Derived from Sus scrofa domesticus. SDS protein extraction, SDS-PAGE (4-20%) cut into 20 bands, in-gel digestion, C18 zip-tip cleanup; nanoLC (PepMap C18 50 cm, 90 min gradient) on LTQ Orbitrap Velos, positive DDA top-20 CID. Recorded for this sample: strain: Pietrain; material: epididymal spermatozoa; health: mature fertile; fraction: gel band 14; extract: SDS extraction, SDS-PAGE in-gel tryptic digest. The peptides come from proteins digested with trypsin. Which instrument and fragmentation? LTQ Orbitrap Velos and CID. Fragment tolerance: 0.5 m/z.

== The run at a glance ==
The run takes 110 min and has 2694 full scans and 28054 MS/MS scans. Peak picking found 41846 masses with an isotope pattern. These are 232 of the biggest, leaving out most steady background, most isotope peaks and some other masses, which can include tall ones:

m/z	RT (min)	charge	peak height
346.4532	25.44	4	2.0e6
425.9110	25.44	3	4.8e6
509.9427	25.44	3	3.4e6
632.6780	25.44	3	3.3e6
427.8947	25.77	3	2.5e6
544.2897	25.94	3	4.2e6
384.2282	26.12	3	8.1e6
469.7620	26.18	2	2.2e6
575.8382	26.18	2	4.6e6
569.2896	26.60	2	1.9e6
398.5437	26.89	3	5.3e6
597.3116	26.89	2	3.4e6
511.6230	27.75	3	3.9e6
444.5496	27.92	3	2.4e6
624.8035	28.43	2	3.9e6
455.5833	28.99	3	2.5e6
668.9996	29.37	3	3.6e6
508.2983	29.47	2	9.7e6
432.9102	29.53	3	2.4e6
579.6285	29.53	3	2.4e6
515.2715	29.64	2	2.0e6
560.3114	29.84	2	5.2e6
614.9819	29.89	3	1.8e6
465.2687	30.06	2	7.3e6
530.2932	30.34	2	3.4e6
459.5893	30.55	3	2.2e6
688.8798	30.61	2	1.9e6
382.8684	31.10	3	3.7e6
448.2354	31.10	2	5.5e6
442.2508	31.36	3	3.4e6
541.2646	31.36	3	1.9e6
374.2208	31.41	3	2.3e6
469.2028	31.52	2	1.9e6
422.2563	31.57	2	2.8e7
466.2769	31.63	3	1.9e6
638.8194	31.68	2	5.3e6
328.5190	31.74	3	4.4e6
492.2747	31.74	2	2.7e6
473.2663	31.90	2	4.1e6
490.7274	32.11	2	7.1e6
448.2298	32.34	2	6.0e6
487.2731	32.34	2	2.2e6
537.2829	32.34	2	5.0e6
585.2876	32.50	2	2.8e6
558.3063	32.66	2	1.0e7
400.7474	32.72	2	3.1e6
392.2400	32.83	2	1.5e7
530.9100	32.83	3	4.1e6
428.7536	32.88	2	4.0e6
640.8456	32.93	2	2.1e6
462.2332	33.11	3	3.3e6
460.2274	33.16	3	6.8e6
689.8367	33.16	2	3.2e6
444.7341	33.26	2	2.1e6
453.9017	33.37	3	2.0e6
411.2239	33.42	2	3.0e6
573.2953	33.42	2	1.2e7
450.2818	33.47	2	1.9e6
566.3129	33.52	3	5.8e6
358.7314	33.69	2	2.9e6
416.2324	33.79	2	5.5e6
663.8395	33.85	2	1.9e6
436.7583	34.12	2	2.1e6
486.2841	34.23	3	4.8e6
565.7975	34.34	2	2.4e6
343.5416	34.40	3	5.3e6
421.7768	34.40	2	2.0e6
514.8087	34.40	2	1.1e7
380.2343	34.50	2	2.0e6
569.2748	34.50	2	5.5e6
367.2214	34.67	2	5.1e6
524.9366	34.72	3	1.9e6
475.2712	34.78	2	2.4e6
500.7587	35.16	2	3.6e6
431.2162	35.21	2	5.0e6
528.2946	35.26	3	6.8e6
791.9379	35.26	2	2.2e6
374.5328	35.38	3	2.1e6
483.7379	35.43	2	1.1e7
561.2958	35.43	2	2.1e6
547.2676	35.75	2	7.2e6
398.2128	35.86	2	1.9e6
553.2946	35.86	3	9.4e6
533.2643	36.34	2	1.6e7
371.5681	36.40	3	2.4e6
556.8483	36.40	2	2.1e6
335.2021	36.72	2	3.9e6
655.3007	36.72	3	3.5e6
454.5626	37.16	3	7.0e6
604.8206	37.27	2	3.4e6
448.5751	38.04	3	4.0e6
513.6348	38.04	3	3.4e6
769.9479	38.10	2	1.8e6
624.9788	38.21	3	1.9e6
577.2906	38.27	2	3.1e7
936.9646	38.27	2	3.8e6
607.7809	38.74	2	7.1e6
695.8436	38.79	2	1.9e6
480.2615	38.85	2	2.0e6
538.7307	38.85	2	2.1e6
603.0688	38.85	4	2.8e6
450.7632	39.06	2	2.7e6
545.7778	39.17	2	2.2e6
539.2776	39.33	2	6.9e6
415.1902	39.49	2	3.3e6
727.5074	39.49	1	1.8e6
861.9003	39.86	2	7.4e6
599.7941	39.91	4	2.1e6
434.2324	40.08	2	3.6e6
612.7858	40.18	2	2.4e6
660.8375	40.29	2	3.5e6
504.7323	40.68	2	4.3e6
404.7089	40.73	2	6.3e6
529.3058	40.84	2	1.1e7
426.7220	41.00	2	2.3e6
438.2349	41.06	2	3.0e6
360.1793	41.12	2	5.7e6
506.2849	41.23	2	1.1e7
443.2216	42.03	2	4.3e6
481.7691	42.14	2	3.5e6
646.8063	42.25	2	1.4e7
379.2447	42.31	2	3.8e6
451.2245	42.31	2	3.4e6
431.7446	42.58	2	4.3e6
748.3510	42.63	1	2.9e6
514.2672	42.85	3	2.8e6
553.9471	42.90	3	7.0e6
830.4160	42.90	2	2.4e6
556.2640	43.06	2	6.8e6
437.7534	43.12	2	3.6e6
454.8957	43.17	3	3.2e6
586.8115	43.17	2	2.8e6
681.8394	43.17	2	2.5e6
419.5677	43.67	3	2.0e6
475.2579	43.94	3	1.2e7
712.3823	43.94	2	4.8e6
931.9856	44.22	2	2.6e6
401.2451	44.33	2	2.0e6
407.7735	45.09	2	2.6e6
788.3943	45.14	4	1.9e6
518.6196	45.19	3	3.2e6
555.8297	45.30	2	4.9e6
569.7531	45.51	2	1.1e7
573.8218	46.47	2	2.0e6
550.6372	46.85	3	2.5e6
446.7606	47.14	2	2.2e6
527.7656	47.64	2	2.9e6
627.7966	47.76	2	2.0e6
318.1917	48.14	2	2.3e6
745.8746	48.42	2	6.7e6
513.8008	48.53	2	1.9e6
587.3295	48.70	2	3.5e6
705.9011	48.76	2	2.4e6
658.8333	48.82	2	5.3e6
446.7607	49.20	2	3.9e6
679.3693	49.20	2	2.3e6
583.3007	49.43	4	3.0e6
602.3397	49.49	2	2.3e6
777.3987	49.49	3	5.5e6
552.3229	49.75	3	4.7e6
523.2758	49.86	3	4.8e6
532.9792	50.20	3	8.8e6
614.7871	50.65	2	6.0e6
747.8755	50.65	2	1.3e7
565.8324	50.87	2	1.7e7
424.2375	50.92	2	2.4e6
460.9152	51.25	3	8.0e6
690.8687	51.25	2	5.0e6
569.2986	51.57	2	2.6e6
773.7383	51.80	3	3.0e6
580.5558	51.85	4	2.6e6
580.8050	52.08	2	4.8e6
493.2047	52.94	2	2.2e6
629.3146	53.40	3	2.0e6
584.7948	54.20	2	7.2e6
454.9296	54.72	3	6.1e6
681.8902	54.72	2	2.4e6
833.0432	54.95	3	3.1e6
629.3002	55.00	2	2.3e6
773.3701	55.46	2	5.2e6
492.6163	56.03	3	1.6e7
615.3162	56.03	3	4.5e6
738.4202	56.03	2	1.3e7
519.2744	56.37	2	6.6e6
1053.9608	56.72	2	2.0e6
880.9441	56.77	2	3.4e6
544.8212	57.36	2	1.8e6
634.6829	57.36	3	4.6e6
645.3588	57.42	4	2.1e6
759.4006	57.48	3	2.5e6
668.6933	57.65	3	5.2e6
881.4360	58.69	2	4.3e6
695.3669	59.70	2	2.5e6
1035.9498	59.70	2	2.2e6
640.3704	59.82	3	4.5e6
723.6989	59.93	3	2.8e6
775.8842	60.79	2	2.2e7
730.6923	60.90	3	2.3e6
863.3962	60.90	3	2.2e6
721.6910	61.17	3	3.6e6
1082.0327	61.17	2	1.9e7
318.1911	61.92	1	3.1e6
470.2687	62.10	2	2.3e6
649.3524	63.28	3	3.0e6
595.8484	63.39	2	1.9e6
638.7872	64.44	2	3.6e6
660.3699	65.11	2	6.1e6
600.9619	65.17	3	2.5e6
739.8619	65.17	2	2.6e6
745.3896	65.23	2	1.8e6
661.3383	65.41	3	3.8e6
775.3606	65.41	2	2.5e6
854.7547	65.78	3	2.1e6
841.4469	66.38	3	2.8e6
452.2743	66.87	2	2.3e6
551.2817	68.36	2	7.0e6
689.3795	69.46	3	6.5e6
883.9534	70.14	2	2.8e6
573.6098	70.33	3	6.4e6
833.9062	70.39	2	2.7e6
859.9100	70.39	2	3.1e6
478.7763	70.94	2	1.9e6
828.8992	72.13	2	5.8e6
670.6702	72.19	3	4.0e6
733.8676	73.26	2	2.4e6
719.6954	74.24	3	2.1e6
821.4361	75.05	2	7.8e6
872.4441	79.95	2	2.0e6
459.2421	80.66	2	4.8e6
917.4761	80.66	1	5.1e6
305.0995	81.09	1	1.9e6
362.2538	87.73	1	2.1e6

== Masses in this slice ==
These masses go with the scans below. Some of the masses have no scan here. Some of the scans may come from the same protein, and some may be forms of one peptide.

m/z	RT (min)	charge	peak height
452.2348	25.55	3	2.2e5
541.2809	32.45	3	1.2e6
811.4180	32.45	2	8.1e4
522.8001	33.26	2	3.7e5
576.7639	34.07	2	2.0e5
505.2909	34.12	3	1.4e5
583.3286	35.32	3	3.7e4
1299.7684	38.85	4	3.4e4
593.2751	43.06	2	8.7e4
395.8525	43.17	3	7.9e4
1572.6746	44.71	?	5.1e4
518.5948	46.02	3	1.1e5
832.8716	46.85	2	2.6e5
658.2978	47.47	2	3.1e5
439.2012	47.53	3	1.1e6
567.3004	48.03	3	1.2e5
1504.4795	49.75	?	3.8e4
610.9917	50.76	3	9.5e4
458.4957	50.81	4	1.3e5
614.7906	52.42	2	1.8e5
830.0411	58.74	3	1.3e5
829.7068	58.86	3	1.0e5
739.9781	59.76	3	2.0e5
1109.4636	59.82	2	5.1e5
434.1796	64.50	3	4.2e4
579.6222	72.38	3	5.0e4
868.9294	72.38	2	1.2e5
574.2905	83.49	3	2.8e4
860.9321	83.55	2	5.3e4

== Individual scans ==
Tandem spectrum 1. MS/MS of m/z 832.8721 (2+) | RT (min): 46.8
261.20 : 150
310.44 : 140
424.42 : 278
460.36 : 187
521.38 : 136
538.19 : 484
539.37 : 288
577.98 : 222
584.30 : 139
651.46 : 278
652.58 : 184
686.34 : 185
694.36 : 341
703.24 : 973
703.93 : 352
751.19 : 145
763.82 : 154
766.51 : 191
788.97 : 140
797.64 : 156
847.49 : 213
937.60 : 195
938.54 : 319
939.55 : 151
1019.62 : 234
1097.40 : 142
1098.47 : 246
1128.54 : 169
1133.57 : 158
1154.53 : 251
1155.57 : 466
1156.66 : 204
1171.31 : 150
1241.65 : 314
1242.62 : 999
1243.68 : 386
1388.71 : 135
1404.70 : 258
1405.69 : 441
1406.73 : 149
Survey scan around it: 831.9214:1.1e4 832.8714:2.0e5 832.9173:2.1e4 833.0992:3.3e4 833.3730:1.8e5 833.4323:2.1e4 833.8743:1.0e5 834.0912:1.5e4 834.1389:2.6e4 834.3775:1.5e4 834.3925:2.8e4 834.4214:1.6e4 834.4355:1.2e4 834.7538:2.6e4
Assigned peaks: 261.20 -> b2 | 310.44 -> y2 | 424.42 -> y3 or b3 | 460.36 -> y8-18^2 | 521.38 -> y4-17 | 538.19 -> y4 | 577.98 -> y10^2 | 651.46 -> y5 | 703.24 -> y12^2 | 937.60 -> y8 | 1154.53 -> y10 | 1241.65 -> y11 | 1404.70 -> y12
Candidates:
1) FIYSGC[Carbamidomethyl]DGNLNNYK (confident, 99%)

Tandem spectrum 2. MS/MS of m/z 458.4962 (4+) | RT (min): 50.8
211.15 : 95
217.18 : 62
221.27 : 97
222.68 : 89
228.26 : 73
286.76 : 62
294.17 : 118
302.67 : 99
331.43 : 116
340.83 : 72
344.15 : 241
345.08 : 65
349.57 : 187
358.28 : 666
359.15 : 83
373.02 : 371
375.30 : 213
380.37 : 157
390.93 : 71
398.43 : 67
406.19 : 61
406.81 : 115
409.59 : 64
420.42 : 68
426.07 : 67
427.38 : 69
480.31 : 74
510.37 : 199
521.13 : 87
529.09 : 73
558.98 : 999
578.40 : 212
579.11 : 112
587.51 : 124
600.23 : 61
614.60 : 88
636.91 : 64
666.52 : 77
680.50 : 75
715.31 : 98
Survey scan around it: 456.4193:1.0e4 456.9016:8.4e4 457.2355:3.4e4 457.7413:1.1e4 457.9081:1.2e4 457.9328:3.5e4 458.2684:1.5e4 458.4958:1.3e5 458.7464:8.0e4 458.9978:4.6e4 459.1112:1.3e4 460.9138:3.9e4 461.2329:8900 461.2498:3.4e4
Assigned peaks: 211.15 -> b2-17 | 228.26 -> b2 | 331.43 -> y2 | 358.28 -> b6^2 or b3-17 | 373.02 -> y9^3 | 375.30 -> b3 | 380.37 -> y6^2 | 406.81 -> b7^2 | 480.31 -> b8^2 | 510.37 -> y8^2 | 558.98 -> y9^2 | 587.51 -> b5 | 680.50 -> y11^2 | 715.31 -> b6
Candidates:
1) ARFPDQPFIALEDRR (confident, 99%)

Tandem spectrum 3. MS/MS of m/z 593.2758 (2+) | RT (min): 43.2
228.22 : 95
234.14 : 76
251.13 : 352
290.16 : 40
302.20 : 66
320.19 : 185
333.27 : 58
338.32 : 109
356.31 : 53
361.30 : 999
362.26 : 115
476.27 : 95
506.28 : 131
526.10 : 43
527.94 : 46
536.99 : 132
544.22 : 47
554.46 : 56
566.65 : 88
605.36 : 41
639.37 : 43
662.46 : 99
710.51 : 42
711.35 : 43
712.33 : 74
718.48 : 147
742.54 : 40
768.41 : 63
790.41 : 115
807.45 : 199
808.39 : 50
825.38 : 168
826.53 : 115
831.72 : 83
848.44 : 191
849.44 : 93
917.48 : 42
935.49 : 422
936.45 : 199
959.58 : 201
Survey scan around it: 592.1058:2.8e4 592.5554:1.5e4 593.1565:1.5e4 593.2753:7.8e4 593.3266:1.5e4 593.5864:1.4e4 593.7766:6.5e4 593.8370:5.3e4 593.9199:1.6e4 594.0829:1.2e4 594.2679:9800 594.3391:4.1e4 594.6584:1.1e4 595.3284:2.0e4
Assigned peaks: 251.13 -> b2 | 320.19 -> b3-18 | 338.32 -> b3 | 361.30 -> y2 | 362.26 -> y2+i | 476.27 -> y3 | 506.28 -> b4-18 | 527.94 -> y8-18^2 | 536.99 -> y8^2 | 662.46 -> y5 | 710.51 -> b6 | 807.45 -> b7-18 | 808.39 -> b7-18+i | 825.38 -> b7 | 826.53 -> b7+i | 848.44 -> y6 | 849.44 -> y6+i | 917.48 -> y7-18 | 935.49 -> y7 | 936.45 -> y7+i
Candidates:
1) LHSWADDWR (confident, 99%)

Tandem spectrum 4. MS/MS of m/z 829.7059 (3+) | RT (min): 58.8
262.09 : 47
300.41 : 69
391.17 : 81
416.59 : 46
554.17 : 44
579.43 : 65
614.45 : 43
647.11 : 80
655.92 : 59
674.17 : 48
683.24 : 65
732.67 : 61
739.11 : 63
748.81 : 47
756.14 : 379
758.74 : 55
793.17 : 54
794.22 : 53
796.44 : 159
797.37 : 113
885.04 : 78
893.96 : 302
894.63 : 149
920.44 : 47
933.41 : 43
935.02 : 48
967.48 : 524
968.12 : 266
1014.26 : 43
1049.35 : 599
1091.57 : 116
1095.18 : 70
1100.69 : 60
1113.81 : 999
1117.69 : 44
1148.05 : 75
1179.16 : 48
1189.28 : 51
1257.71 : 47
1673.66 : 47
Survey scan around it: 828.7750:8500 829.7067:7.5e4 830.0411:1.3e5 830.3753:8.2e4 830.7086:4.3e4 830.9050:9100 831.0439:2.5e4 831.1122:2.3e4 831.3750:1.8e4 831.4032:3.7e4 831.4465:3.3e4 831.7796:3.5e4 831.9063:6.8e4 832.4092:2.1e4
Assigned peaks: 262.09 -> b2 | 391.17 -> b3 | 554.17 -> b4 | 579.43 -> y4 | 683.24 -> b5-18 | 756.14 -> y13^2 | 796.44 -> b6-18 or y19^3 | 885.04 -> y15-18^2 | 893.96 -> y15^2 | 920.44 -> y7 | 967.48 -> y16^2 | 1049.35 -> y17^2 | 1091.57 -> y9 | 1100.69 -> b18^2 | 1113.81 -> y18^2 | 1148.05 -> b19-18^2 | 1673.66 -> y14
Candidates:
1) TC[Carbamidomethyl]EYFIYSGC[Carbamidomethyl]DGNLNNYKLR (confident, 99%)

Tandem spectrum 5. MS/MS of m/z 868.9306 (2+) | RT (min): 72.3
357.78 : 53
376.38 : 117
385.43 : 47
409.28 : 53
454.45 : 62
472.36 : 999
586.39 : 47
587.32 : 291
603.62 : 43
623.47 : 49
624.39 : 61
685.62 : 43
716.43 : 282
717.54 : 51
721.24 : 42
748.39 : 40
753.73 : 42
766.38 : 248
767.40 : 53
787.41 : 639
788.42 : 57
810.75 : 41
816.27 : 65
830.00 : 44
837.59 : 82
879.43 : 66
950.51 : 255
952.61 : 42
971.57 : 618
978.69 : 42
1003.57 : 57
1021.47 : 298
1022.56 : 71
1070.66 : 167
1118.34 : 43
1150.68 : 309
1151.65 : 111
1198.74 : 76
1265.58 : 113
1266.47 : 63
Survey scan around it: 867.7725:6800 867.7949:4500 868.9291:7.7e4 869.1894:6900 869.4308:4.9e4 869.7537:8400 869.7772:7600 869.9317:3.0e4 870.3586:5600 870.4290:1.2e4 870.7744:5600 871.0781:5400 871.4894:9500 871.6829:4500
Assigned peaks: 376.38 -> b3 | 454.45 -> y4-18 | 472.36 -> y4 | 587.32 -> y5 | 716.43 -> y6 | 717.54 -> y6+i | 748.39 -> b6-18 | 766.38 -> b6 | 767.40 -> b6+i | 787.41 -> y7 | 788.42 -> y7+i | 879.43 -> b7 | 950.51 -> b8 | 971.57 -> y9 | 1003.57 -> b9-18 | 1021.47 -> b9 | 1022.56 -> b9+i | 1070.66 -> y10 | 1150.68 -> b10 | 1151.65 -> b10+i | 1198.74 -> y11 | 1265.58 -> b11 | 1266.47 -> b11+i
Candidates:
1) DM[Oxidation]IYQVLAAEDPSLR (confident, 99%)

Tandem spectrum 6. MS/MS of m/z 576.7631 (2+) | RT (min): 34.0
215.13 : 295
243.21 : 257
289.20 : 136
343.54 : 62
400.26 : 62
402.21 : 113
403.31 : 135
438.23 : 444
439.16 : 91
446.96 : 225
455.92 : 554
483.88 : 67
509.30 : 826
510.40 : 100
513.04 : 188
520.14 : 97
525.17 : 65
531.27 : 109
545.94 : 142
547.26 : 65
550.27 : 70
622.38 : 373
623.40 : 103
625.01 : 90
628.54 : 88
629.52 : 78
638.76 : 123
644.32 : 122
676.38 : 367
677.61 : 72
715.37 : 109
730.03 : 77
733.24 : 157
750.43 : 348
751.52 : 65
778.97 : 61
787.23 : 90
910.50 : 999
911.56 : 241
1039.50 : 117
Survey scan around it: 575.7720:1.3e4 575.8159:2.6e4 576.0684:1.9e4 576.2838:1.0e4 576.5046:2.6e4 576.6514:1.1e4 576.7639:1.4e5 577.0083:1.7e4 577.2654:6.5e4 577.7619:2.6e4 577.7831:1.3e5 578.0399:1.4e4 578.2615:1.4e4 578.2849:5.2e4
Assigned peaks: 215.13 -> a2 | 243.21 -> b2 | 403.31 -> b3 | 438.23 -> y3 | 439.16 -> y3+i | 455.92 -> y7^2 | 509.30 -> y4 | 510.40 -> y4+i | 531.27 -> b4 | 622.38 -> y5 | 623.40 -> y5+i | 644.32 -> b5 | 715.37 -> b6 | 750.43 -> y6 | 751.52 -> y6+i | 910.50 -> y7 | 911.56 -> y7+i | 1039.50 -> y8
Candidates:
1) IEC[Carbamidomethyl]QLAC[Carbamidomethyl]MK (confident, 99%)

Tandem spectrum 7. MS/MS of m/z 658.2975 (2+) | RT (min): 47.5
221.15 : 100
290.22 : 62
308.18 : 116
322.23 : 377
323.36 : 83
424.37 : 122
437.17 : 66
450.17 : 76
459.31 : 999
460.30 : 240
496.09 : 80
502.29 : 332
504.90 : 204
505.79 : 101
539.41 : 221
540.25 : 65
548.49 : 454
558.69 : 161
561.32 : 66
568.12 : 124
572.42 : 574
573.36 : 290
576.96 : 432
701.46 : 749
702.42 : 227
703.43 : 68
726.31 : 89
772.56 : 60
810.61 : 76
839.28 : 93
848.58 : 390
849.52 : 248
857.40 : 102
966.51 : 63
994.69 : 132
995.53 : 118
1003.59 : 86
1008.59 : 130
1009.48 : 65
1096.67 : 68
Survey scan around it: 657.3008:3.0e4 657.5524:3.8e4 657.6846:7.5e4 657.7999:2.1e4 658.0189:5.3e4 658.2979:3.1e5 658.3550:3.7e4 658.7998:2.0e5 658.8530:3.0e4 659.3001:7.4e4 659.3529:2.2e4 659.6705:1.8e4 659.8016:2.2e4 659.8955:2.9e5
Assigned peaks: 221.15 -> b2 | 290.22 -> b3-18 | 308.18 -> b3 | 322.23 -> y2 | 450.17 -> b4-18 | 459.31 -> y3 | 460.30 -> y3+i | 504.90 -> y7^2 | 539.41 -> y8-18^2 | 548.49 -> y8^2 | 572.42 -> y4 | 573.36 -> y4+i | 576.96 -> y9^2 | 701.46 -> y5 | 702.42 -> y5+i | 726.31 -> b6-18 | 848.58 -> y6 | 849.52 -> y6+i | 857.40 -> b7 | 966.51 -> a8 | 1008.59 -> y7 | 1009.48 -> y7+i
Candidates:
1) YGSC[Carbamidomethyl]FEIHFR (confident, 99%)

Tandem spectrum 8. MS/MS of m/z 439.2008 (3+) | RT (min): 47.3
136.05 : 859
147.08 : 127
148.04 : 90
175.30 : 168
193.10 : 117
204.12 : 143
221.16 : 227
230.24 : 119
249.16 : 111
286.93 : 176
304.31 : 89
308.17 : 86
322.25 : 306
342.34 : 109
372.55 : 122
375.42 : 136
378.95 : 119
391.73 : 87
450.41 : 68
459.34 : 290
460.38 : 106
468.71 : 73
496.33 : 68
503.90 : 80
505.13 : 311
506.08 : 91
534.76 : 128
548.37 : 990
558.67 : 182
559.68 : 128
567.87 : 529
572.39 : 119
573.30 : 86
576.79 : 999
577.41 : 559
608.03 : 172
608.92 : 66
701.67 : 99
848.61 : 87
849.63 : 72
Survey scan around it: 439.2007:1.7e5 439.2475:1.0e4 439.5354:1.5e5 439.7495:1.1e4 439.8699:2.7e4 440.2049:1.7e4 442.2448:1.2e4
The same neutral mass as scan 7, at another charge and at about the same time. The peaks in common include that scan's b3, y2, y3, y4, y6, y7^2, y8^2 and y9^2.
Assigned peaks: 136.05 -> immonium Y | 175.30 -> y1 | 193.10 -> a2 | 221.16 -> b2 | 230.24 -> y3^2 | 286.93 -> y4^2 | 304.31 -> y2-18 | 308.17 -> b3 | 322.25 -> y2 | 342.34 -> y5-18^2 | 372.55 -> b6^2 | 459.34 -> y3 | 460.38 -> y3+i | 505.13 -> y7^2 | 548.37 -> y8^2 | 567.87 -> y9-18^2 | 572.39 -> y4 | 576.79 -> y9^2 | 848.61 -> y6
Candidates:
1) YGSC[Carbamidomethyl]FEIHFR (confident, 99%)

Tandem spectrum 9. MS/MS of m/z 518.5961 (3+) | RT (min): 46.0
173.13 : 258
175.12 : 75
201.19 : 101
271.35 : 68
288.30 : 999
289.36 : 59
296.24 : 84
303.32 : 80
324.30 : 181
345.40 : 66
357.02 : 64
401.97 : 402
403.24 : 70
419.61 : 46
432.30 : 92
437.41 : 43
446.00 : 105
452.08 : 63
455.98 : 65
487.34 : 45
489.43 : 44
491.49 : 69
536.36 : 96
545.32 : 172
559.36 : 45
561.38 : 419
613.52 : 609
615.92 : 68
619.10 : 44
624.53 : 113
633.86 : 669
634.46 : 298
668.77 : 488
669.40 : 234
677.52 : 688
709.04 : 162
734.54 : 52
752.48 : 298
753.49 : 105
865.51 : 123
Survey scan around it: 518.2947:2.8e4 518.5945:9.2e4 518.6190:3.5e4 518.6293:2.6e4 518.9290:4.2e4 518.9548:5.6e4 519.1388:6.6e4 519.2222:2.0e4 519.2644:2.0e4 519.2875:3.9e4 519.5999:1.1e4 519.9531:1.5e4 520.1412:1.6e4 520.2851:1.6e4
Assigned peaks: 173.13 -> a2 | 175.12 -> y1 | 201.19 -> b2 | 303.32 -> y2 | 432.30 -> y3 | 487.34 -> a4 | 545.32 -> y4 | 613.52 -> y9^2 | 677.52 -> y10^2
Candidates:
1) SLQWEHEVLEQR (confident, 99%)

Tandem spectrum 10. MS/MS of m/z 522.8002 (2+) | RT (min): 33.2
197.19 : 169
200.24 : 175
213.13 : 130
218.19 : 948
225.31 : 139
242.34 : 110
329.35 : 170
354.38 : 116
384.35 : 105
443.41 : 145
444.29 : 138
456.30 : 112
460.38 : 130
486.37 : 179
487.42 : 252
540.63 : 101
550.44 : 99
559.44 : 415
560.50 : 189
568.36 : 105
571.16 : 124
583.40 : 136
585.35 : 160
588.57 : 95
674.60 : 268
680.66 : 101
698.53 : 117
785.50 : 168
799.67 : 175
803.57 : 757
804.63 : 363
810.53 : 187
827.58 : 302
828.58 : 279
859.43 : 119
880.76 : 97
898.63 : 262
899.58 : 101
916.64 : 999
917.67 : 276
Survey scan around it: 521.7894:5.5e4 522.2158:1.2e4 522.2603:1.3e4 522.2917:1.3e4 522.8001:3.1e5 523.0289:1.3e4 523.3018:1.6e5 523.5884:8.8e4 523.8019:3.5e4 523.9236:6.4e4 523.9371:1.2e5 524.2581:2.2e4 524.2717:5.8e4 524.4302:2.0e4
Assigned peaks: 200.24 -> y2-18 | 218.19 -> y2 | 225.31 -> b2-17 | 242.34 -> b2 | 354.38 -> b3-17 | 460.38 -> y4 | 486.37 -> b4 | 559.44 -> y5 | 560.50 -> y5+i | 568.36 -> b5-17 | 585.35 -> b5 | 674.60 -> y6 | 698.53 -> b6 | 785.50 -> y7-18 | 803.57 -> y7 | 804.63 -> y7+i | 810.53 -> b7-17 | 827.58 -> b7 | 898.63 -> b8 | 916.64 -> y8 | 917.67 -> y8+i
Candidates:
1) KLEDVLEAK (confident, 99%)

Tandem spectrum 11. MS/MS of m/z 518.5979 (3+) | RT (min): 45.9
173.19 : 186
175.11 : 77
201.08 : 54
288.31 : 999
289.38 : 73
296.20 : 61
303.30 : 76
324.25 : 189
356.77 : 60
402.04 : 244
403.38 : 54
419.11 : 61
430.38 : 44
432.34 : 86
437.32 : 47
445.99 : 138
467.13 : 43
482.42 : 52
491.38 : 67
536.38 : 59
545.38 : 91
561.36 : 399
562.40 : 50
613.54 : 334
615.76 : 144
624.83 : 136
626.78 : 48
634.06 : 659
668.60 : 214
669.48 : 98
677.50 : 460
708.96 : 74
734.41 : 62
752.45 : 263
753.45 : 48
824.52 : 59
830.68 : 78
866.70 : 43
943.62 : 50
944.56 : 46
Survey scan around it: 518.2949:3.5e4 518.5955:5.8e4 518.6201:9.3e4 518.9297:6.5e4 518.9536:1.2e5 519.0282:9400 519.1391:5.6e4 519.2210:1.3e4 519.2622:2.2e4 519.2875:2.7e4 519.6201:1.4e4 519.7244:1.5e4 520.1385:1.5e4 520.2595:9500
Same precursor as scan 9 and at about the same time. Recurring here: scan 9's b2, y1, y2, y3, y4, y9^2 and y10^2.
Assigned peaks: 173.19 -> a2 | 175.11 -> y1 | 201.08 -> b2 | 303.30 -> y2 | 432.34 -> y3 | 545.38 -> y4 | 613.54 -> y9^2 | 668.60 -> y10-18^2 | 677.50 -> y10^2
Candidates:
1) SLQWEHEVLEQR (fairly confident, 90%)

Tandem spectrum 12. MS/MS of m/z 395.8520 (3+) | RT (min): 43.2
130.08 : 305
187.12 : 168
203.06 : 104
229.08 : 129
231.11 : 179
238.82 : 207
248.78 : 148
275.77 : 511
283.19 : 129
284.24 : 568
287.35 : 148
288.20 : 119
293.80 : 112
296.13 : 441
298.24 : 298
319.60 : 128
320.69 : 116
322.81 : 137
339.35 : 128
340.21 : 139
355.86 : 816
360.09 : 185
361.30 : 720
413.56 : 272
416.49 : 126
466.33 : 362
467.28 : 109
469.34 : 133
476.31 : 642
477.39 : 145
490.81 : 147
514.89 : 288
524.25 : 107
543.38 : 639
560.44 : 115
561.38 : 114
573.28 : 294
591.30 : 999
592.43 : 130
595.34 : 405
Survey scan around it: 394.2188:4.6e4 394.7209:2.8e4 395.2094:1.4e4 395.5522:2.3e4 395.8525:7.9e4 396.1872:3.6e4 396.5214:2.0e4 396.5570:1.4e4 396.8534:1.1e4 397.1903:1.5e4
Assigned peaks: 238.82 -> y3^2 | 296.13 -> y4^2 | 298.24 -> b5^2 | 355.86 -> b6^2 | 361.30 -> y2 | 413.56 -> b7^2 | 476.31 -> y3 | 477.39 -> y3+i | 524.25 -> b4 | 591.30 -> y4 | 592.43 -> y4+i | 595.34 -> b5
Candidates:
1) LHSWADDWR (fairly confident, 95%)

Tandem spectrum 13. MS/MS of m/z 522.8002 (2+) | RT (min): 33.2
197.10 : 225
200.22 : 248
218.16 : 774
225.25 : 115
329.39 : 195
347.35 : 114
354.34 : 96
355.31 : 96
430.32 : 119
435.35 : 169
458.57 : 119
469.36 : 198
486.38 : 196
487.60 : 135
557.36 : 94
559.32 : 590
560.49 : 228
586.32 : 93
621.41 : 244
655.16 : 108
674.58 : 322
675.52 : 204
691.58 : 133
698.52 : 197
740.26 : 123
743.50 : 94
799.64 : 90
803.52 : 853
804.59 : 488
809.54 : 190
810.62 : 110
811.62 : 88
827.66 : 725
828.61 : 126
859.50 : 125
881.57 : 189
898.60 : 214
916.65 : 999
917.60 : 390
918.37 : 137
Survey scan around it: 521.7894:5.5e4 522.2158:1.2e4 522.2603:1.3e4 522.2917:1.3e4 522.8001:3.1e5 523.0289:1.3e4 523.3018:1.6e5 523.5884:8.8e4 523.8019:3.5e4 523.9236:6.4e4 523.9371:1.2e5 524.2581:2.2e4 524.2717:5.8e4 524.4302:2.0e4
Same precursor as scan 10 and at about the same time. Shared peaks include scan 10's b6, b7, b8, y2, y5, y6, y7 and y8.
Assigned peaks: 200.22 -> y2-18 | 218.16 -> y2 | 225.25 -> b2-17 | 347.35 -> y3 | 354.34 -> b3-17 | 469.36 -> b4-17 | 486.38 -> b4 | 559.32 -> y5 | 560.49 -> y5+i | 674.58 -> y6 | 698.52 -> b6 | 803.52 -> y7 | 804.59 -> y7+i | 809.54 -> b7-18 | 810.62 -> b7-18+i | 827.66 -> b7 | 828.61 -> b7+i | 881.57 -> b8-17 | 898.60 -> b8 | 916.65 -> y8 | 917.60 -> y8+i
Candidates:
1) KLEDVLEAK (confident, 99%)

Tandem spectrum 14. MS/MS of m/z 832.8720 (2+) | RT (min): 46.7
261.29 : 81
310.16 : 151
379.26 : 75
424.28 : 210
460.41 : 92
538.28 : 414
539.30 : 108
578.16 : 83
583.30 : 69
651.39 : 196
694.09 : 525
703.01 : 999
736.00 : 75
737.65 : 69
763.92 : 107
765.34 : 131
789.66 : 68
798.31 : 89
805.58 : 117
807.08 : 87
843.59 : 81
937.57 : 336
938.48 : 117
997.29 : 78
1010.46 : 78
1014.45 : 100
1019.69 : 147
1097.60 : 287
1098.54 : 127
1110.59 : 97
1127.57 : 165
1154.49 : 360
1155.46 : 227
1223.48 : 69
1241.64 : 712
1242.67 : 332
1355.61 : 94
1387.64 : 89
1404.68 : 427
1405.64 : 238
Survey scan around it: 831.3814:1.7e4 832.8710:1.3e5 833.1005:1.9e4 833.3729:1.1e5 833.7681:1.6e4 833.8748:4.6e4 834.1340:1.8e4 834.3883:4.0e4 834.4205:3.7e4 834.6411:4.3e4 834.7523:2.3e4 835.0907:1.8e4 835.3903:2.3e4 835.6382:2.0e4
The same precursor as scan 1 and at about the same time. The peaks in common include that scan's y2, y4, y5, y8, y10, y11, y12 and y12^2.
Assigned peaks: 261.29 -> b2 | 310.16 -> y2 | 424.28 -> y3 or b3 | 460.41 -> y8-18^2 | 538.28 -> y4 | 539.30 -> y4+i | 651.39 -> y5 | 694.09 -> y12-18^2 | 703.01 -> y12^2 | 765.34 -> y6 | 937.57 -> y8 | 938.48 -> y8+i | 997.29 -> b9-17 | 1014.45 -> b9 | 1097.60 -> y9 | 1098.54 -> y9+i | 1110.59 -> b10-17 | 1127.57 -> b10 | 1154.49 -> y10 | 1155.46 -> y10+i | 1241.64 -> y11 | 1242.67 -> y11+i | 1355.61 -> b12 | 1387.64 -> y12-17 | 1404.68 -> y12 | 1405.64 -> y12+i
Candidates:
1) FIYSGC[Carbamidomethyl]DGNLNNYK (confident, 99%)

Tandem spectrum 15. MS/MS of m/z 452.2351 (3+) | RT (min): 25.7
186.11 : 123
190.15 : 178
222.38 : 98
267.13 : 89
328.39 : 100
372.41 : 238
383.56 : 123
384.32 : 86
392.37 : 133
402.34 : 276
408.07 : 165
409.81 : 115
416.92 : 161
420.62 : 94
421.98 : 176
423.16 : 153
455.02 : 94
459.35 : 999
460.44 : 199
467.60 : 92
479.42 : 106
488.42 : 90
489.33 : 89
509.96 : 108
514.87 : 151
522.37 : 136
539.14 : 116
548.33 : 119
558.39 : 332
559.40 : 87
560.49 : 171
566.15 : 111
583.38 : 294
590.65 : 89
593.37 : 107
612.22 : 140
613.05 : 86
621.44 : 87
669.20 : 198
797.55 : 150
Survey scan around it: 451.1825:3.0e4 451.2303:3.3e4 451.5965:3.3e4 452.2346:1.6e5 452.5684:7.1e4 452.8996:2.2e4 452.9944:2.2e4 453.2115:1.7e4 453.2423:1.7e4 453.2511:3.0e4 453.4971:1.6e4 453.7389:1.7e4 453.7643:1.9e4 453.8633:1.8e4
Assigned peaks: 190.15 -> b1 | 372.41 -> y8^2 | 402.34 -> y4 | 421.98 -> y9^2 | 459.35 -> y5 | 460.44 -> y5+i | 558.39 -> y6 | 559.40 -> y6+i | 583.38 -> y12^2 | 612.22 -> b5
Candidates:
1) [Acetyl]-M[Oxidation]EHGVGKVGGLGR (confident, 99%)

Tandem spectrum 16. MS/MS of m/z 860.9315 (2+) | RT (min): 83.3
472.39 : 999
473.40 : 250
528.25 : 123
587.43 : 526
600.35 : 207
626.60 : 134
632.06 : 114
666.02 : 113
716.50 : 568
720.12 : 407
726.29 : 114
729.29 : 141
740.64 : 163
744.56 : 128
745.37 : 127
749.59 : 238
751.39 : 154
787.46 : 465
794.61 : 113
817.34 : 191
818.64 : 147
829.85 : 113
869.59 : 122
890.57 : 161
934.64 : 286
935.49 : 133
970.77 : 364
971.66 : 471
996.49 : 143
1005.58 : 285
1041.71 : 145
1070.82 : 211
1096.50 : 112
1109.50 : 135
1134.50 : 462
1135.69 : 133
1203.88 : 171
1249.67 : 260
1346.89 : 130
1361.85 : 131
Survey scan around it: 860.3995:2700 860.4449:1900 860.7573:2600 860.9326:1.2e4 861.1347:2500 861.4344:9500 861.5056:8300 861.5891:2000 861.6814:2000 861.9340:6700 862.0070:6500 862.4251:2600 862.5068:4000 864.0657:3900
Compared with scan 5, this peptide measures about 16.00 Da lighter. The peaks in common include that scan's y4, y5, y6, y7, y9 and y10. Moved by the same mass: scan 5's b8 to 934.64, b9 to 1005.58, b10 to 1134.50, b11 to 1249.67.
Assigned peaks: 472.39 -> y4 | 473.40 -> y4+i | 587.43 -> y5 | 716.50 -> y6 | 787.46 -> y7 | 934.64 -> b8 | 935.49 -> b8+i | 971.66 -> y9 | 1005.58 -> b9 | 1070.82 -> y10 | 1134.50 -> b10 | 1135.69 -> b10+i | 1249.67 -> b11 | 1361.85 -> y12
Candidates:
1) DMIYQVLAAEDPSLR (confident, 99%)

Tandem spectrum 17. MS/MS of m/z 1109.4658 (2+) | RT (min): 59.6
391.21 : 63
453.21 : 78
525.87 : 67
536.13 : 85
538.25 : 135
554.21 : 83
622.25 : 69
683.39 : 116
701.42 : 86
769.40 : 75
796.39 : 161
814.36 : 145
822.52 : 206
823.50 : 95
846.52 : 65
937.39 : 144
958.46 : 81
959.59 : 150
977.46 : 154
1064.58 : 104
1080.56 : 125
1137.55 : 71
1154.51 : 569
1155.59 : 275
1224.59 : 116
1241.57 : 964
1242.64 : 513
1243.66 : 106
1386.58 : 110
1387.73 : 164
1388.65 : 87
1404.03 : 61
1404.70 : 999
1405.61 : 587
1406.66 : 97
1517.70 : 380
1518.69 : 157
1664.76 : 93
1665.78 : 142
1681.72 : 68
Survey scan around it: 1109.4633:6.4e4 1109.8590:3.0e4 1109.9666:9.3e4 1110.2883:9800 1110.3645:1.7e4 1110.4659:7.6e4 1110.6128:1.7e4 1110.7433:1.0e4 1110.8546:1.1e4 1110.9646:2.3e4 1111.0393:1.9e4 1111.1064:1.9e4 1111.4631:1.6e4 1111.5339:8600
Against scan 4, this peptide measures about 269.18 Da lighter. Recurring here: that scan's b3 and b4. Shifted by that mass: that scan's y9 to 822.52 (y7 here), y14 to 1404.70 (y12 here).
Assigned peaks: 391.21 -> b3 | 536.13 -> b4-18 | 538.25 -> y4 | 554.21 -> b4 | 683.39 -> b5-18 | 701.42 -> b5 | 796.39 -> b6-18 | 814.36 -> b6 | 822.52 -> y7 | 823.50 -> y7+i | 937.39 -> y8 | 977.46 -> b7 | 1064.58 -> b8 | 1080.56 -> y9-17 | 1137.55 -> y10-17 | 1154.51 -> y10 | 1155.59 -> y10+i | 1224.59 -> y11-17 | 1241.57 -> y11 | 1242.64 -> y11+i | 1386.58 -> y12-18 | 1404.70 -> y12 | 1405.61 -> y12+i | 1517.70 -> y13 | 1518.69 -> y13+i | 1664.76 -> y14
Candidates:
1) TC[Carbamidomethyl]EYFIYSGC[Carbamidomethyl]DGNLNNYK (confident, 99%)

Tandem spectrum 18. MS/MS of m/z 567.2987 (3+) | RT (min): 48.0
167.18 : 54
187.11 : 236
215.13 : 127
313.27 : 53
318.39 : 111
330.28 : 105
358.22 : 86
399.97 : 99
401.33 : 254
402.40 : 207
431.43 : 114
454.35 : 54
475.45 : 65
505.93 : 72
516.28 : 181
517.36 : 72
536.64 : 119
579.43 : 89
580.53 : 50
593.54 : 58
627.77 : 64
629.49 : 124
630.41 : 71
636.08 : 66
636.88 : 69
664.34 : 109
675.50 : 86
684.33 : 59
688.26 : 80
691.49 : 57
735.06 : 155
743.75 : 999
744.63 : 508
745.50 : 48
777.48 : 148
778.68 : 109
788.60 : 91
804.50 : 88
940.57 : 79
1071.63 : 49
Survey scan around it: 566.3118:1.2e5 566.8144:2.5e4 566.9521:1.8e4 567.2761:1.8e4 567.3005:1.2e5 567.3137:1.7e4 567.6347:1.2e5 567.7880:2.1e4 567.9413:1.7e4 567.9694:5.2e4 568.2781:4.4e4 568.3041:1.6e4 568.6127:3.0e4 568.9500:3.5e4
Assigned peaks: 187.11 -> a2 | 215.13 -> b2 | 636.08 -> y11^2 | 688.26 -> b6 | 743.75 -> y13^2
Candidates:
1) VDSQEENGIPTKRAR (doubtful, 35%)

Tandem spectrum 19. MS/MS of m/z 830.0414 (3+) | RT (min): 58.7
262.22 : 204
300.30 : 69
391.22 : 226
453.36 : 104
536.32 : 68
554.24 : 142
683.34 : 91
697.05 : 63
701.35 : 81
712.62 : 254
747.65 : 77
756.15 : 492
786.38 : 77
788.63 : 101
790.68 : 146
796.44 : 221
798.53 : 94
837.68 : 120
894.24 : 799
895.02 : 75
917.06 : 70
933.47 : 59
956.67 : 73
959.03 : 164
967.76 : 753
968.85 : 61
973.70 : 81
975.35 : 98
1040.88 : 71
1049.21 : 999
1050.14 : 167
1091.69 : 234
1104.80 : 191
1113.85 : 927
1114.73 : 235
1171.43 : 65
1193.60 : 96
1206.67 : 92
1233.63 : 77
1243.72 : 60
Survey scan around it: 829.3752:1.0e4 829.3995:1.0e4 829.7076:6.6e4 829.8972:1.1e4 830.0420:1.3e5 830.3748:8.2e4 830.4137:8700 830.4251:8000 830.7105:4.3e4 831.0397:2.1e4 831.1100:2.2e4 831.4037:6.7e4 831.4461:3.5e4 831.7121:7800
Assigned peaks: 262.22 -> b2 | 391.22 -> b3 | 536.32 -> b4-18 | 554.24 -> b4 | 683.34 -> b5-18 | 701.35 -> b5 | 712.62 -> y12^2 | 756.15 -> y13^2 | 786.38 -> a6 | 796.44 -> b6-18 or y19^3 | 837.68 -> y14^2 | 894.24 -> y15^2 | 967.76 -> y16^2 | 1049.21 -> y17^2 | 1091.69 -> y9 | 1104.80 -> y18-18^2 | 1113.85 -> y18^2 | 1193.60 -> y19^2 | 1206.67 -> y10
Candidates:
1) TC[Carbamidomethyl]EYFIYSGC[Carbamidomethyl]DGNLNNYKLR selected as M+1 (confident, 98%)

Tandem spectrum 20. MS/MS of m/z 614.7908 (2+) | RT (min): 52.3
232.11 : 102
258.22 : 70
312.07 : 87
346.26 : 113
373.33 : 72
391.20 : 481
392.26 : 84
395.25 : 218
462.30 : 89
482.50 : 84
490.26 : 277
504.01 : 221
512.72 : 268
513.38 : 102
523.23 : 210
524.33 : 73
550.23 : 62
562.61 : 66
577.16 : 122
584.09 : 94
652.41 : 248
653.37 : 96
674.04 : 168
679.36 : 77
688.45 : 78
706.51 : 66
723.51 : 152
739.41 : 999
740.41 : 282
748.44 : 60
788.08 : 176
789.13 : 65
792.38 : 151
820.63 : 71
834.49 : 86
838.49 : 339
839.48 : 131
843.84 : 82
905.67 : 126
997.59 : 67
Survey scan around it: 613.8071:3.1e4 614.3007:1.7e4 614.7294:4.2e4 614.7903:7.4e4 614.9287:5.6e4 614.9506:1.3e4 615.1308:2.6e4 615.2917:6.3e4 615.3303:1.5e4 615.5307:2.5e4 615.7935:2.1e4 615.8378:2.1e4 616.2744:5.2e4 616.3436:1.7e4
Assigned peaks: 232.11 -> y2 | 373.33 -> b3-18 | 391.20 -> b3 | 392.26 -> b3+i | 395.25 -> y3 | 462.30 -> a4 | 490.26 -> b4 | 504.01 -> y8-18^2 | 512.72 -> y8^2 | 523.23 -> y4 | 524.33 -> y4+i | 577.16 -> b5 | 652.41 -> y5 | 653.37 -> y5+i | 688.45 -> b6-18 | 706.51 -> b6 | 739.41 -> y6 | 740.41 -> y6+i | 834.49 -> b7 | 838.49 -> y7 | 839.48 -> y7+i | 997.59 -> b8
Candidates:
1) GFWVSEQYGR (confident, 99%)

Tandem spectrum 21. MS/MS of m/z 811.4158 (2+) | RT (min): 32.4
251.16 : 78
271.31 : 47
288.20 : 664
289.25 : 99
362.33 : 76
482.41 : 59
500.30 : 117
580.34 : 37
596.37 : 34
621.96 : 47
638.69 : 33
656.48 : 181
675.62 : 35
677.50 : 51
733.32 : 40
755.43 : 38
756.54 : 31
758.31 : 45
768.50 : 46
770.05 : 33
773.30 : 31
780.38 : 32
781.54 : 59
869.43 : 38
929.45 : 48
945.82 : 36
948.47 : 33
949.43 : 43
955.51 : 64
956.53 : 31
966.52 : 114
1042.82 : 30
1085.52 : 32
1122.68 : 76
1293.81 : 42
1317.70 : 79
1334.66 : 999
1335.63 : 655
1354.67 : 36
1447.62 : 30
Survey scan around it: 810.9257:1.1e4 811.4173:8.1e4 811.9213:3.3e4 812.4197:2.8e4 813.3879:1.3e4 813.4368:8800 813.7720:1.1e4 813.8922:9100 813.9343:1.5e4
Assigned peaks: 251.16 -> b2 | 271.31 -> y2-17 | 288.20 -> y2 | 362.33 -> b3-18 | 482.41 -> y4-18 | 500.30 -> y4 | 580.34 -> b5 | 621.96 -> y11^2 | 656.48 -> y5 | 768.50 -> y6-17 | 929.45 -> y8 | 948.47 -> b9-18 | 949.43 -> b9-17 | 966.52 -> b9 | 1122.68 -> b10 | 1317.70 -> b12-17 | 1334.66 -> b12 | 1335.63 -> b12+i | 1354.67 -> y12-17 | 1447.62 -> b13
Candidates:
1) HLEAELGSERPDLR (confident, 99%)

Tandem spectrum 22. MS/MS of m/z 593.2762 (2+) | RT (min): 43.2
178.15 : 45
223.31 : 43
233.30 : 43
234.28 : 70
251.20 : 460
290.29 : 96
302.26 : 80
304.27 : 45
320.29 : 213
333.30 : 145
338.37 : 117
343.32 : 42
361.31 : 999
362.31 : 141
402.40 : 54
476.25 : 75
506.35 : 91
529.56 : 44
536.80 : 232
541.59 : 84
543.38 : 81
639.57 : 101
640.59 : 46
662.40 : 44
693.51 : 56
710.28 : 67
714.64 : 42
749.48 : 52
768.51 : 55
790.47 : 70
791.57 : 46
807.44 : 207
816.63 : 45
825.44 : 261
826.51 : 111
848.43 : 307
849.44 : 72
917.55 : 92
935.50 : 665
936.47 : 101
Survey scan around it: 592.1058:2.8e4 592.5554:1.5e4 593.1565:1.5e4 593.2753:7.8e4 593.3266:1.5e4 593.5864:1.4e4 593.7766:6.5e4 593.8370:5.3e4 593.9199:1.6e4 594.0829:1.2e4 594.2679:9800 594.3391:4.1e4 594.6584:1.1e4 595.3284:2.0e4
Same precursor as scan 3 and at about the same time. Recurring here: that scan's b6, b7, y2, y3, y5, y6, y7 and y8^2.
Assigned peaks: 223.31 -> a2 | 233.30 -> b2-18 | 251.20 -> b2 | 320.29 -> b3-18 | 338.37 -> b3 | 343.32 -> y2-18 | 361.31 -> y2 | 362.31 -> y2+i | 476.25 -> y3 | 506.35 -> b4-18 | 536.80 -> y8^2 | 662.40 -> y5 | 710.28 -> b6 | 807.44 -> b7-18 | 825.44 -> b7 | 826.51 -> b7+i | 848.43 -> y6 | 849.44 -> y6+i | 917.55 -> y7-18 | 935.50 -> y7 | 936.47 -> y7+i
Candidates:
1) LHSWADDWR (confident, 99%)

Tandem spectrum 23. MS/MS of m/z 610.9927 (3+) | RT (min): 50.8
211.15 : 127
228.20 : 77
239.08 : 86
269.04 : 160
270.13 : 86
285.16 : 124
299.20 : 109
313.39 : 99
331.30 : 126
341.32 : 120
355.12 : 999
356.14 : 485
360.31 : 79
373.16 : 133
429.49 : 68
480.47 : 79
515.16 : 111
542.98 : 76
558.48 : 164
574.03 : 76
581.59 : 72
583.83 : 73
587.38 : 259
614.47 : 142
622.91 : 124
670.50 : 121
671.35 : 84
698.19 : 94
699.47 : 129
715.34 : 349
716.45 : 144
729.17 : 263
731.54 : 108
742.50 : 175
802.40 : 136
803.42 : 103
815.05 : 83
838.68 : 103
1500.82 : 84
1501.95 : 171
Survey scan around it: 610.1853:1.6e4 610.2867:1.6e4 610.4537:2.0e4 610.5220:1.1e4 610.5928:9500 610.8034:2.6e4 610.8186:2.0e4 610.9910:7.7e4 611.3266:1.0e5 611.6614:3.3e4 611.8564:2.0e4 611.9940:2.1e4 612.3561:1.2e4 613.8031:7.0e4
Same neutral mass as scan 2, in a different charge state and at about the same time. Recurring here: that scan's b2, b5, b6, y2 and y9^3.
Assigned peaks: 211.15 -> b2-17 | 228.20 -> b2 | 313.39 -> y2-18 | 331.30 -> y2 | 373.16 -> y9^3 | 429.49 -> y3-17 | 581.59 -> y14-18^3 | 587.38 -> b5 | 622.91 -> y10^2 | 670.50 -> y5-18 | 715.34 -> b6 | 716.45 -> b6+i | 729.17 -> y12^2 | 802.40 -> y13^2 | 1500.82 -> b13
Candidates:
1) ARFPDQPFIALEDRR (fairly confident, 90%)

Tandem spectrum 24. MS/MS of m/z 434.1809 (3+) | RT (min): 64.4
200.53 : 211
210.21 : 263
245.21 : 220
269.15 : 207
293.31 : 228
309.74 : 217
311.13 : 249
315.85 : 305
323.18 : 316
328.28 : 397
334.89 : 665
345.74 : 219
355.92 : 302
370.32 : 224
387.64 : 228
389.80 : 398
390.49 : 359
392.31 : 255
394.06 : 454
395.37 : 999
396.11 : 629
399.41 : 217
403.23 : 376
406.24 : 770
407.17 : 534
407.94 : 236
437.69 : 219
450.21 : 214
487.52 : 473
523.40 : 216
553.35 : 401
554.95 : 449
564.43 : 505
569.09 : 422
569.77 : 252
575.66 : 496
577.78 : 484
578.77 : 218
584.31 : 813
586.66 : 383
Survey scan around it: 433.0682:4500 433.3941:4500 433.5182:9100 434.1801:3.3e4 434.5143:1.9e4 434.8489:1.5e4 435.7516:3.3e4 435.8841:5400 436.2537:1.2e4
Assigned peaks: no assignments
Candidates: not identified

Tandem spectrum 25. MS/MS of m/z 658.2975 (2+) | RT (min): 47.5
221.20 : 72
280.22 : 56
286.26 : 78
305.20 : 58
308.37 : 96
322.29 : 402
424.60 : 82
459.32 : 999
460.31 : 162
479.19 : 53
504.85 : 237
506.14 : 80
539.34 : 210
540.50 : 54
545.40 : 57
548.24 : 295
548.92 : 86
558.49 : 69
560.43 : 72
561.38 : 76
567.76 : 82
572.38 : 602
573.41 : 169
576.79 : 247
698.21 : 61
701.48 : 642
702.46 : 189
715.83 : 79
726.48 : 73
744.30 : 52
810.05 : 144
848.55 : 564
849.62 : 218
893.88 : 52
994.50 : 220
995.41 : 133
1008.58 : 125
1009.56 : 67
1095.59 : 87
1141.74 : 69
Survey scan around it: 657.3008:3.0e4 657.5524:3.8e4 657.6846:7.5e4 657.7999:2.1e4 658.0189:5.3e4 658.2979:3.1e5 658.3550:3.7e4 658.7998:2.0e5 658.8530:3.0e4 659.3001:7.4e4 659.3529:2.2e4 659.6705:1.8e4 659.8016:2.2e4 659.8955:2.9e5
The same precursor as scan 7 and at about the same time. The peaks in common include that scan's y3, y4, y5, y6, y7, y7^2, y8^2 and y9^2.
Assigned peaks: 221.20 -> b2 | 280.22 -> a3 | 305.20 -> y2-17 | 308.37 -> b3 | 322.29 -> y2 | 459.32 -> y3 | 460.31 -> y3+i | 504.85 -> y7^2 | 539.34 -> y8-18^2 | 548.24 -> y8^2 | 572.38 -> y4 | 573.41 -> y4+i | 576.79 -> y9^2 | 701.48 -> y5 | 702.46 -> y5+i | 726.48 -> b6-18 | 744.30 -> b6 | 848.55 -> y6 | 849.62 -> y6+i | 994.50 -> b8 | 995.41 -> b8+i | 1008.58 -> y7 | 1009.56 -> y7+i | 1095.59 -> y8 | 1141.74 -> b9
Candidates:
1) YGSC[Carbamidomethyl]FEIHFR (confident, 99%)

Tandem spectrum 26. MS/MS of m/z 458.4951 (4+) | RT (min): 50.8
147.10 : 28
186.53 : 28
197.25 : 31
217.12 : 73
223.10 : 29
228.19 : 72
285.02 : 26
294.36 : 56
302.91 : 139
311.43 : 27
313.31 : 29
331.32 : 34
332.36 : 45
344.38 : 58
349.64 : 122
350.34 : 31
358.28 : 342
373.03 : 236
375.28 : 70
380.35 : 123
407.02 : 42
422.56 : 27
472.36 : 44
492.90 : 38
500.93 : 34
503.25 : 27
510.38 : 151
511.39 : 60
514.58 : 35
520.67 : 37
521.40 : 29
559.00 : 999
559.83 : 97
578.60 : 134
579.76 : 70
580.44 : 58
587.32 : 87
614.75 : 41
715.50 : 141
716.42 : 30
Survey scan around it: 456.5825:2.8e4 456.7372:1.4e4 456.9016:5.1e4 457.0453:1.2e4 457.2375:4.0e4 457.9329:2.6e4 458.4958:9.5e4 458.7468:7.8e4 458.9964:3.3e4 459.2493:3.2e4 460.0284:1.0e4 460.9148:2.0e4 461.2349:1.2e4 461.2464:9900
The same precursor as scan 2 and at about the same time. Recurring here: that scan's b3, b5, b6, y2, y6^2, y8^2, y9^2 and y9^3.
Assigned peaks: 228.19 -> b2 | 313.31 -> y2-18 | 331.32 -> y2 | 358.28 -> b6^2 or b3-17 | 373.03 -> y9^3 | 375.28 -> b3 | 380.35 -> y6^2 | 472.36 -> b4 | 510.38 -> y8^2 | 559.00 -> y9^2 | 587.32 -> b5 | 715.50 -> b6 | 716.42 -> b6+i
Candidates:
1) ARFPDQPFIALEDRR (confident, 99%)

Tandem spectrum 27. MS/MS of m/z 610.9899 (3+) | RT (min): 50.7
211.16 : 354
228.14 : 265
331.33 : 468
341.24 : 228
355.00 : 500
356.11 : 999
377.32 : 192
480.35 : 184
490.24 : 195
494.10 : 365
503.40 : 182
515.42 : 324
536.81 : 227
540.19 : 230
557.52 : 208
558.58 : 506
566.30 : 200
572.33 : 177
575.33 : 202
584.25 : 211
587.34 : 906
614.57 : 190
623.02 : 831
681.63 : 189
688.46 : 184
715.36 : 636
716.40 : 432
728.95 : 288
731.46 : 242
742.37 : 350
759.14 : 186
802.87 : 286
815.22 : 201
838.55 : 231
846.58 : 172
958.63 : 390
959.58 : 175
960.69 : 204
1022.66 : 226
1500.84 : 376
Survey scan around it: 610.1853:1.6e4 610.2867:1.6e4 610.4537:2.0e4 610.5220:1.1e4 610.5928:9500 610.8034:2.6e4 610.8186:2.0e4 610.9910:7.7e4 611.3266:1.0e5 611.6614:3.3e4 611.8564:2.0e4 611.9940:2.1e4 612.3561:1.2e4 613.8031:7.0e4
The same neutral mass as scan 26, at another charge and at about the same time. Shared peaks include scan 26's b2, b5, b6, y2 and y9^2.
Assigned peaks: 211.16 -> b2-17 | 228.14 -> b2 | 331.33 -> y2 | 480.35 -> b8^2 | 536.81 -> b9^2 | 558.58 -> y9^2 | 572.33 -> b10^2 | 575.33 -> y4 | 587.34 -> b5 | 623.02 -> y10^2 | 688.46 -> y5 | 715.36 -> b6 | 728.95 -> y12^2 | 802.87 -> y13^2 | 1500.84 -> b13
Candidates:
1) ARFPDQPFIALEDRR (confident, 99%)

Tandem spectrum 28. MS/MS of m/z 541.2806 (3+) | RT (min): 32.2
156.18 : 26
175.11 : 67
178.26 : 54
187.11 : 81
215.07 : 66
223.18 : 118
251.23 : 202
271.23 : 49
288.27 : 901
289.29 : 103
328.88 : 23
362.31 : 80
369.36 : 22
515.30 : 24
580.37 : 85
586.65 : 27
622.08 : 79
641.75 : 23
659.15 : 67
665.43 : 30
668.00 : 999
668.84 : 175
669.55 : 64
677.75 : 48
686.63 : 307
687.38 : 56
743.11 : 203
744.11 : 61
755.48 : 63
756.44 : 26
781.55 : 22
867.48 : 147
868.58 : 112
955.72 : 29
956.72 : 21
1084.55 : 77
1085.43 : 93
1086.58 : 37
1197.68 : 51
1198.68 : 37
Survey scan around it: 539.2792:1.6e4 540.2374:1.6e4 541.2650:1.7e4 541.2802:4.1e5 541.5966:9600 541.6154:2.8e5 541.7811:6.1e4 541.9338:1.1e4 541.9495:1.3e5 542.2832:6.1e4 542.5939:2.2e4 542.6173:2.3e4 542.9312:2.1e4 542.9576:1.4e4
Same neutral mass as scan 21, in a different charge state and at about the same time. Shared peaks include that scan's b2, b5, y2 and y11^2.
Assigned peaks: 175.11 -> y1 | 223.18 -> a2 | 251.23 -> b2 | 271.23 -> y2-17 | 288.27 -> y2 | 328.88 -> y5^2 | 362.31 -> b3-18 | 580.37 -> b5 | 586.65 -> y10^2 | 622.08 -> y11^2 | 665.43 -> a6 | 668.00 -> b12^2 | 686.63 -> y12^2 | 743.11 -> y13^2
Candidates:
1) HLEAELGSERPDLR (confident, 99%)

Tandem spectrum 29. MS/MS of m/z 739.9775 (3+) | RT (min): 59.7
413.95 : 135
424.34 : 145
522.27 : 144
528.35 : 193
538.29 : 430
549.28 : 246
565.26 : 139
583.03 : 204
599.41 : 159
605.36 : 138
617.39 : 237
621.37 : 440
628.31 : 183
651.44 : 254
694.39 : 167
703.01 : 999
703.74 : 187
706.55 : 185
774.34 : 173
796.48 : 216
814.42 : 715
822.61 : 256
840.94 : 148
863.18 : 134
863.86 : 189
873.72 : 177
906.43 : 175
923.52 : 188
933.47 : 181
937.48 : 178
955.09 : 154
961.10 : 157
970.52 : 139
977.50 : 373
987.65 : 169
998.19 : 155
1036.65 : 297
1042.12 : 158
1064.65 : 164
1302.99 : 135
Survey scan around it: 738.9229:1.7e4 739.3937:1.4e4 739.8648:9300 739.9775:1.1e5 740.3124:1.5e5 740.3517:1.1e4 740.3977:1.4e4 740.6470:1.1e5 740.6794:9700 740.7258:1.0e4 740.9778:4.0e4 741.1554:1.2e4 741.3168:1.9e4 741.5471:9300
The same neutral mass as scan 17, in a different charge state and at about the same time. Shared peaks include scan 17's b6, b7, b8, y4, y7 and y8.
Assigned peaks: 424.34 -> y3 | 538.29 -> y4 | 549.28 -> y9^2 | 621.37 -> y11^2 | 651.44 -> y5 | 703.01 -> y12^2 | 796.48 -> b6-18 | 814.42 -> b6 | 822.61 -> y7 | 840.94 -> b14^2 | 937.48 -> y8 | 955.09 -> b16^2 | 977.50 -> b7 | 1036.65 -> b17^2 | 1064.65 -> b8
Candidates:
1) TC[Carbamidomethyl]EYFIYSGC[Carbamidomethyl]DGNLNNYK (confident, 99%)

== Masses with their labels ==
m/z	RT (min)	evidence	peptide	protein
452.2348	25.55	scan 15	[Acetyl]-M[Oxidation]EHGVGKVGGLGR	SPR
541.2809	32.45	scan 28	HLEAELGSERPDLR	SPR
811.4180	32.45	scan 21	HLEAELGSERPDLR	SPR
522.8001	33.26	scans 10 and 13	KLEDVLEAK	GAS8
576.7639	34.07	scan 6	IEC[Carbamidomethyl]QLAC[Carbamidomethyl]MK	BPTI/Kunitz inhibitor domain-containing protein (A0A8D1DWH1)
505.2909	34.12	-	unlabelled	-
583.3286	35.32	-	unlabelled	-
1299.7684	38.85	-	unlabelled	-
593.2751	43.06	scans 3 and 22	LHSWADDWR	NT5M
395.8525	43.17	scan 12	LHSWADDWR	NT5M
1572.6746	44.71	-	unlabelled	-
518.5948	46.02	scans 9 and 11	SLQWEHEVLEQR	GAS8
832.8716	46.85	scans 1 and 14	FIYSGC[Carbamidomethyl]DGNLNNYK	BPTI/Kunitz inhibitor domain-containing protein (A0A8D1DWH1)
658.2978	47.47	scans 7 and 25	YGSC[Carbamidomethyl]FEIHFR	BPTI/Kunitz inhibitor domain-containing protein (A0A8D1DWH1)
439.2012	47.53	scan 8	YGSC[Carbamidomethyl]FEIHFR	BPTI/Kunitz inhibitor domain-containing protein (A0A8D1DWH1)
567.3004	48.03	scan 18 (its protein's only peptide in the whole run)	VDSQEENGIPTKRAR (only a guess)	inorganic diphosphatase (A0A8D1ZSH8), if the peptide is right (rests on one peptide)
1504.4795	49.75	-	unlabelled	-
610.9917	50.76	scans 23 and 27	ARFPDQPFIALEDRR	NT5M
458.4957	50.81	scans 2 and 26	ARFPDQPFIALEDRR	NT5M
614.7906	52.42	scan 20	GFWVSEQYGR	NT5M
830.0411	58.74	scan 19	TC[Carbamidomethyl]EYFIYSGC[Carbamidomethyl]DGNLNNYKLR selected as M+1	BPTI/Kunitz inhibitor domain-containing protein (A0A8D1DWH1)
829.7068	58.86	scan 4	TC[Carbamidomethyl]EYFIYSGC[Carbamidomethyl]DGNLNNYKLR	BPTI/Kunitz inhibitor domain-containing protein (A0A8D1DWH1)
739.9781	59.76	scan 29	TC[Carbamidomethyl]EYFIYSGC[Carbamidomethyl]DGNLNNYK	BPTI/Kunitz inhibitor domain-containing protein (A0A8D1DWH1)
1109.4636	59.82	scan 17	TC[Carbamidomethyl]EYFIYSGC[Carbamidomethyl]DGNLNNYK	BPTI/Kunitz inhibitor domain-containing protein (A0A8D1DWH1)
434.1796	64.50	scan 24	unlabelled	-
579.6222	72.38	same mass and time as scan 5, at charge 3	DM[Oxidation]IYQVLAAEDPSLR	SPR
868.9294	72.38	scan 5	DM[Oxidation]IYQVLAAEDPSLR	SPR
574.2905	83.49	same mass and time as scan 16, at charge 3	DMIYQVLAAEDPSLR	SPR
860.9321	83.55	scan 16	DMIYQVLAAEDPSLR	SPR

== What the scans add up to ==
- Scans 1, 4, 6, 7, 8, 14, 17, 19, 25 and 29: 5 peptides of BPTI/Kunitz inhibitor domain-containing protein (A0A8D1DWH1). These scans cover residues 127-136 and 145-173 of its 191 residues.
- Scans 2, 3, 12, 20, 22, 23, 26 and 27: 3 peptides of 5',3'-nucleotidase, mitochondrial (NT5M, A0A4X1STE5). These scans cover residues 59-83 and 211-219 of its 228 residues.
- Scans 5, 15, 16, 21 and 28: 3 peptides of Sepiapterin reductase (SPR, A0A480ZCU6). These scans cover residues 1-13, 55-68 and 184-198 of its 266 residues.
- Scans 9, 10, 11 and 13: 2 peptides of Dynein regulatory complex subunit 4 (GAS8, A0A8D0YDR6). These scans cover residues 323-334 and 405-413 of its 540 residues.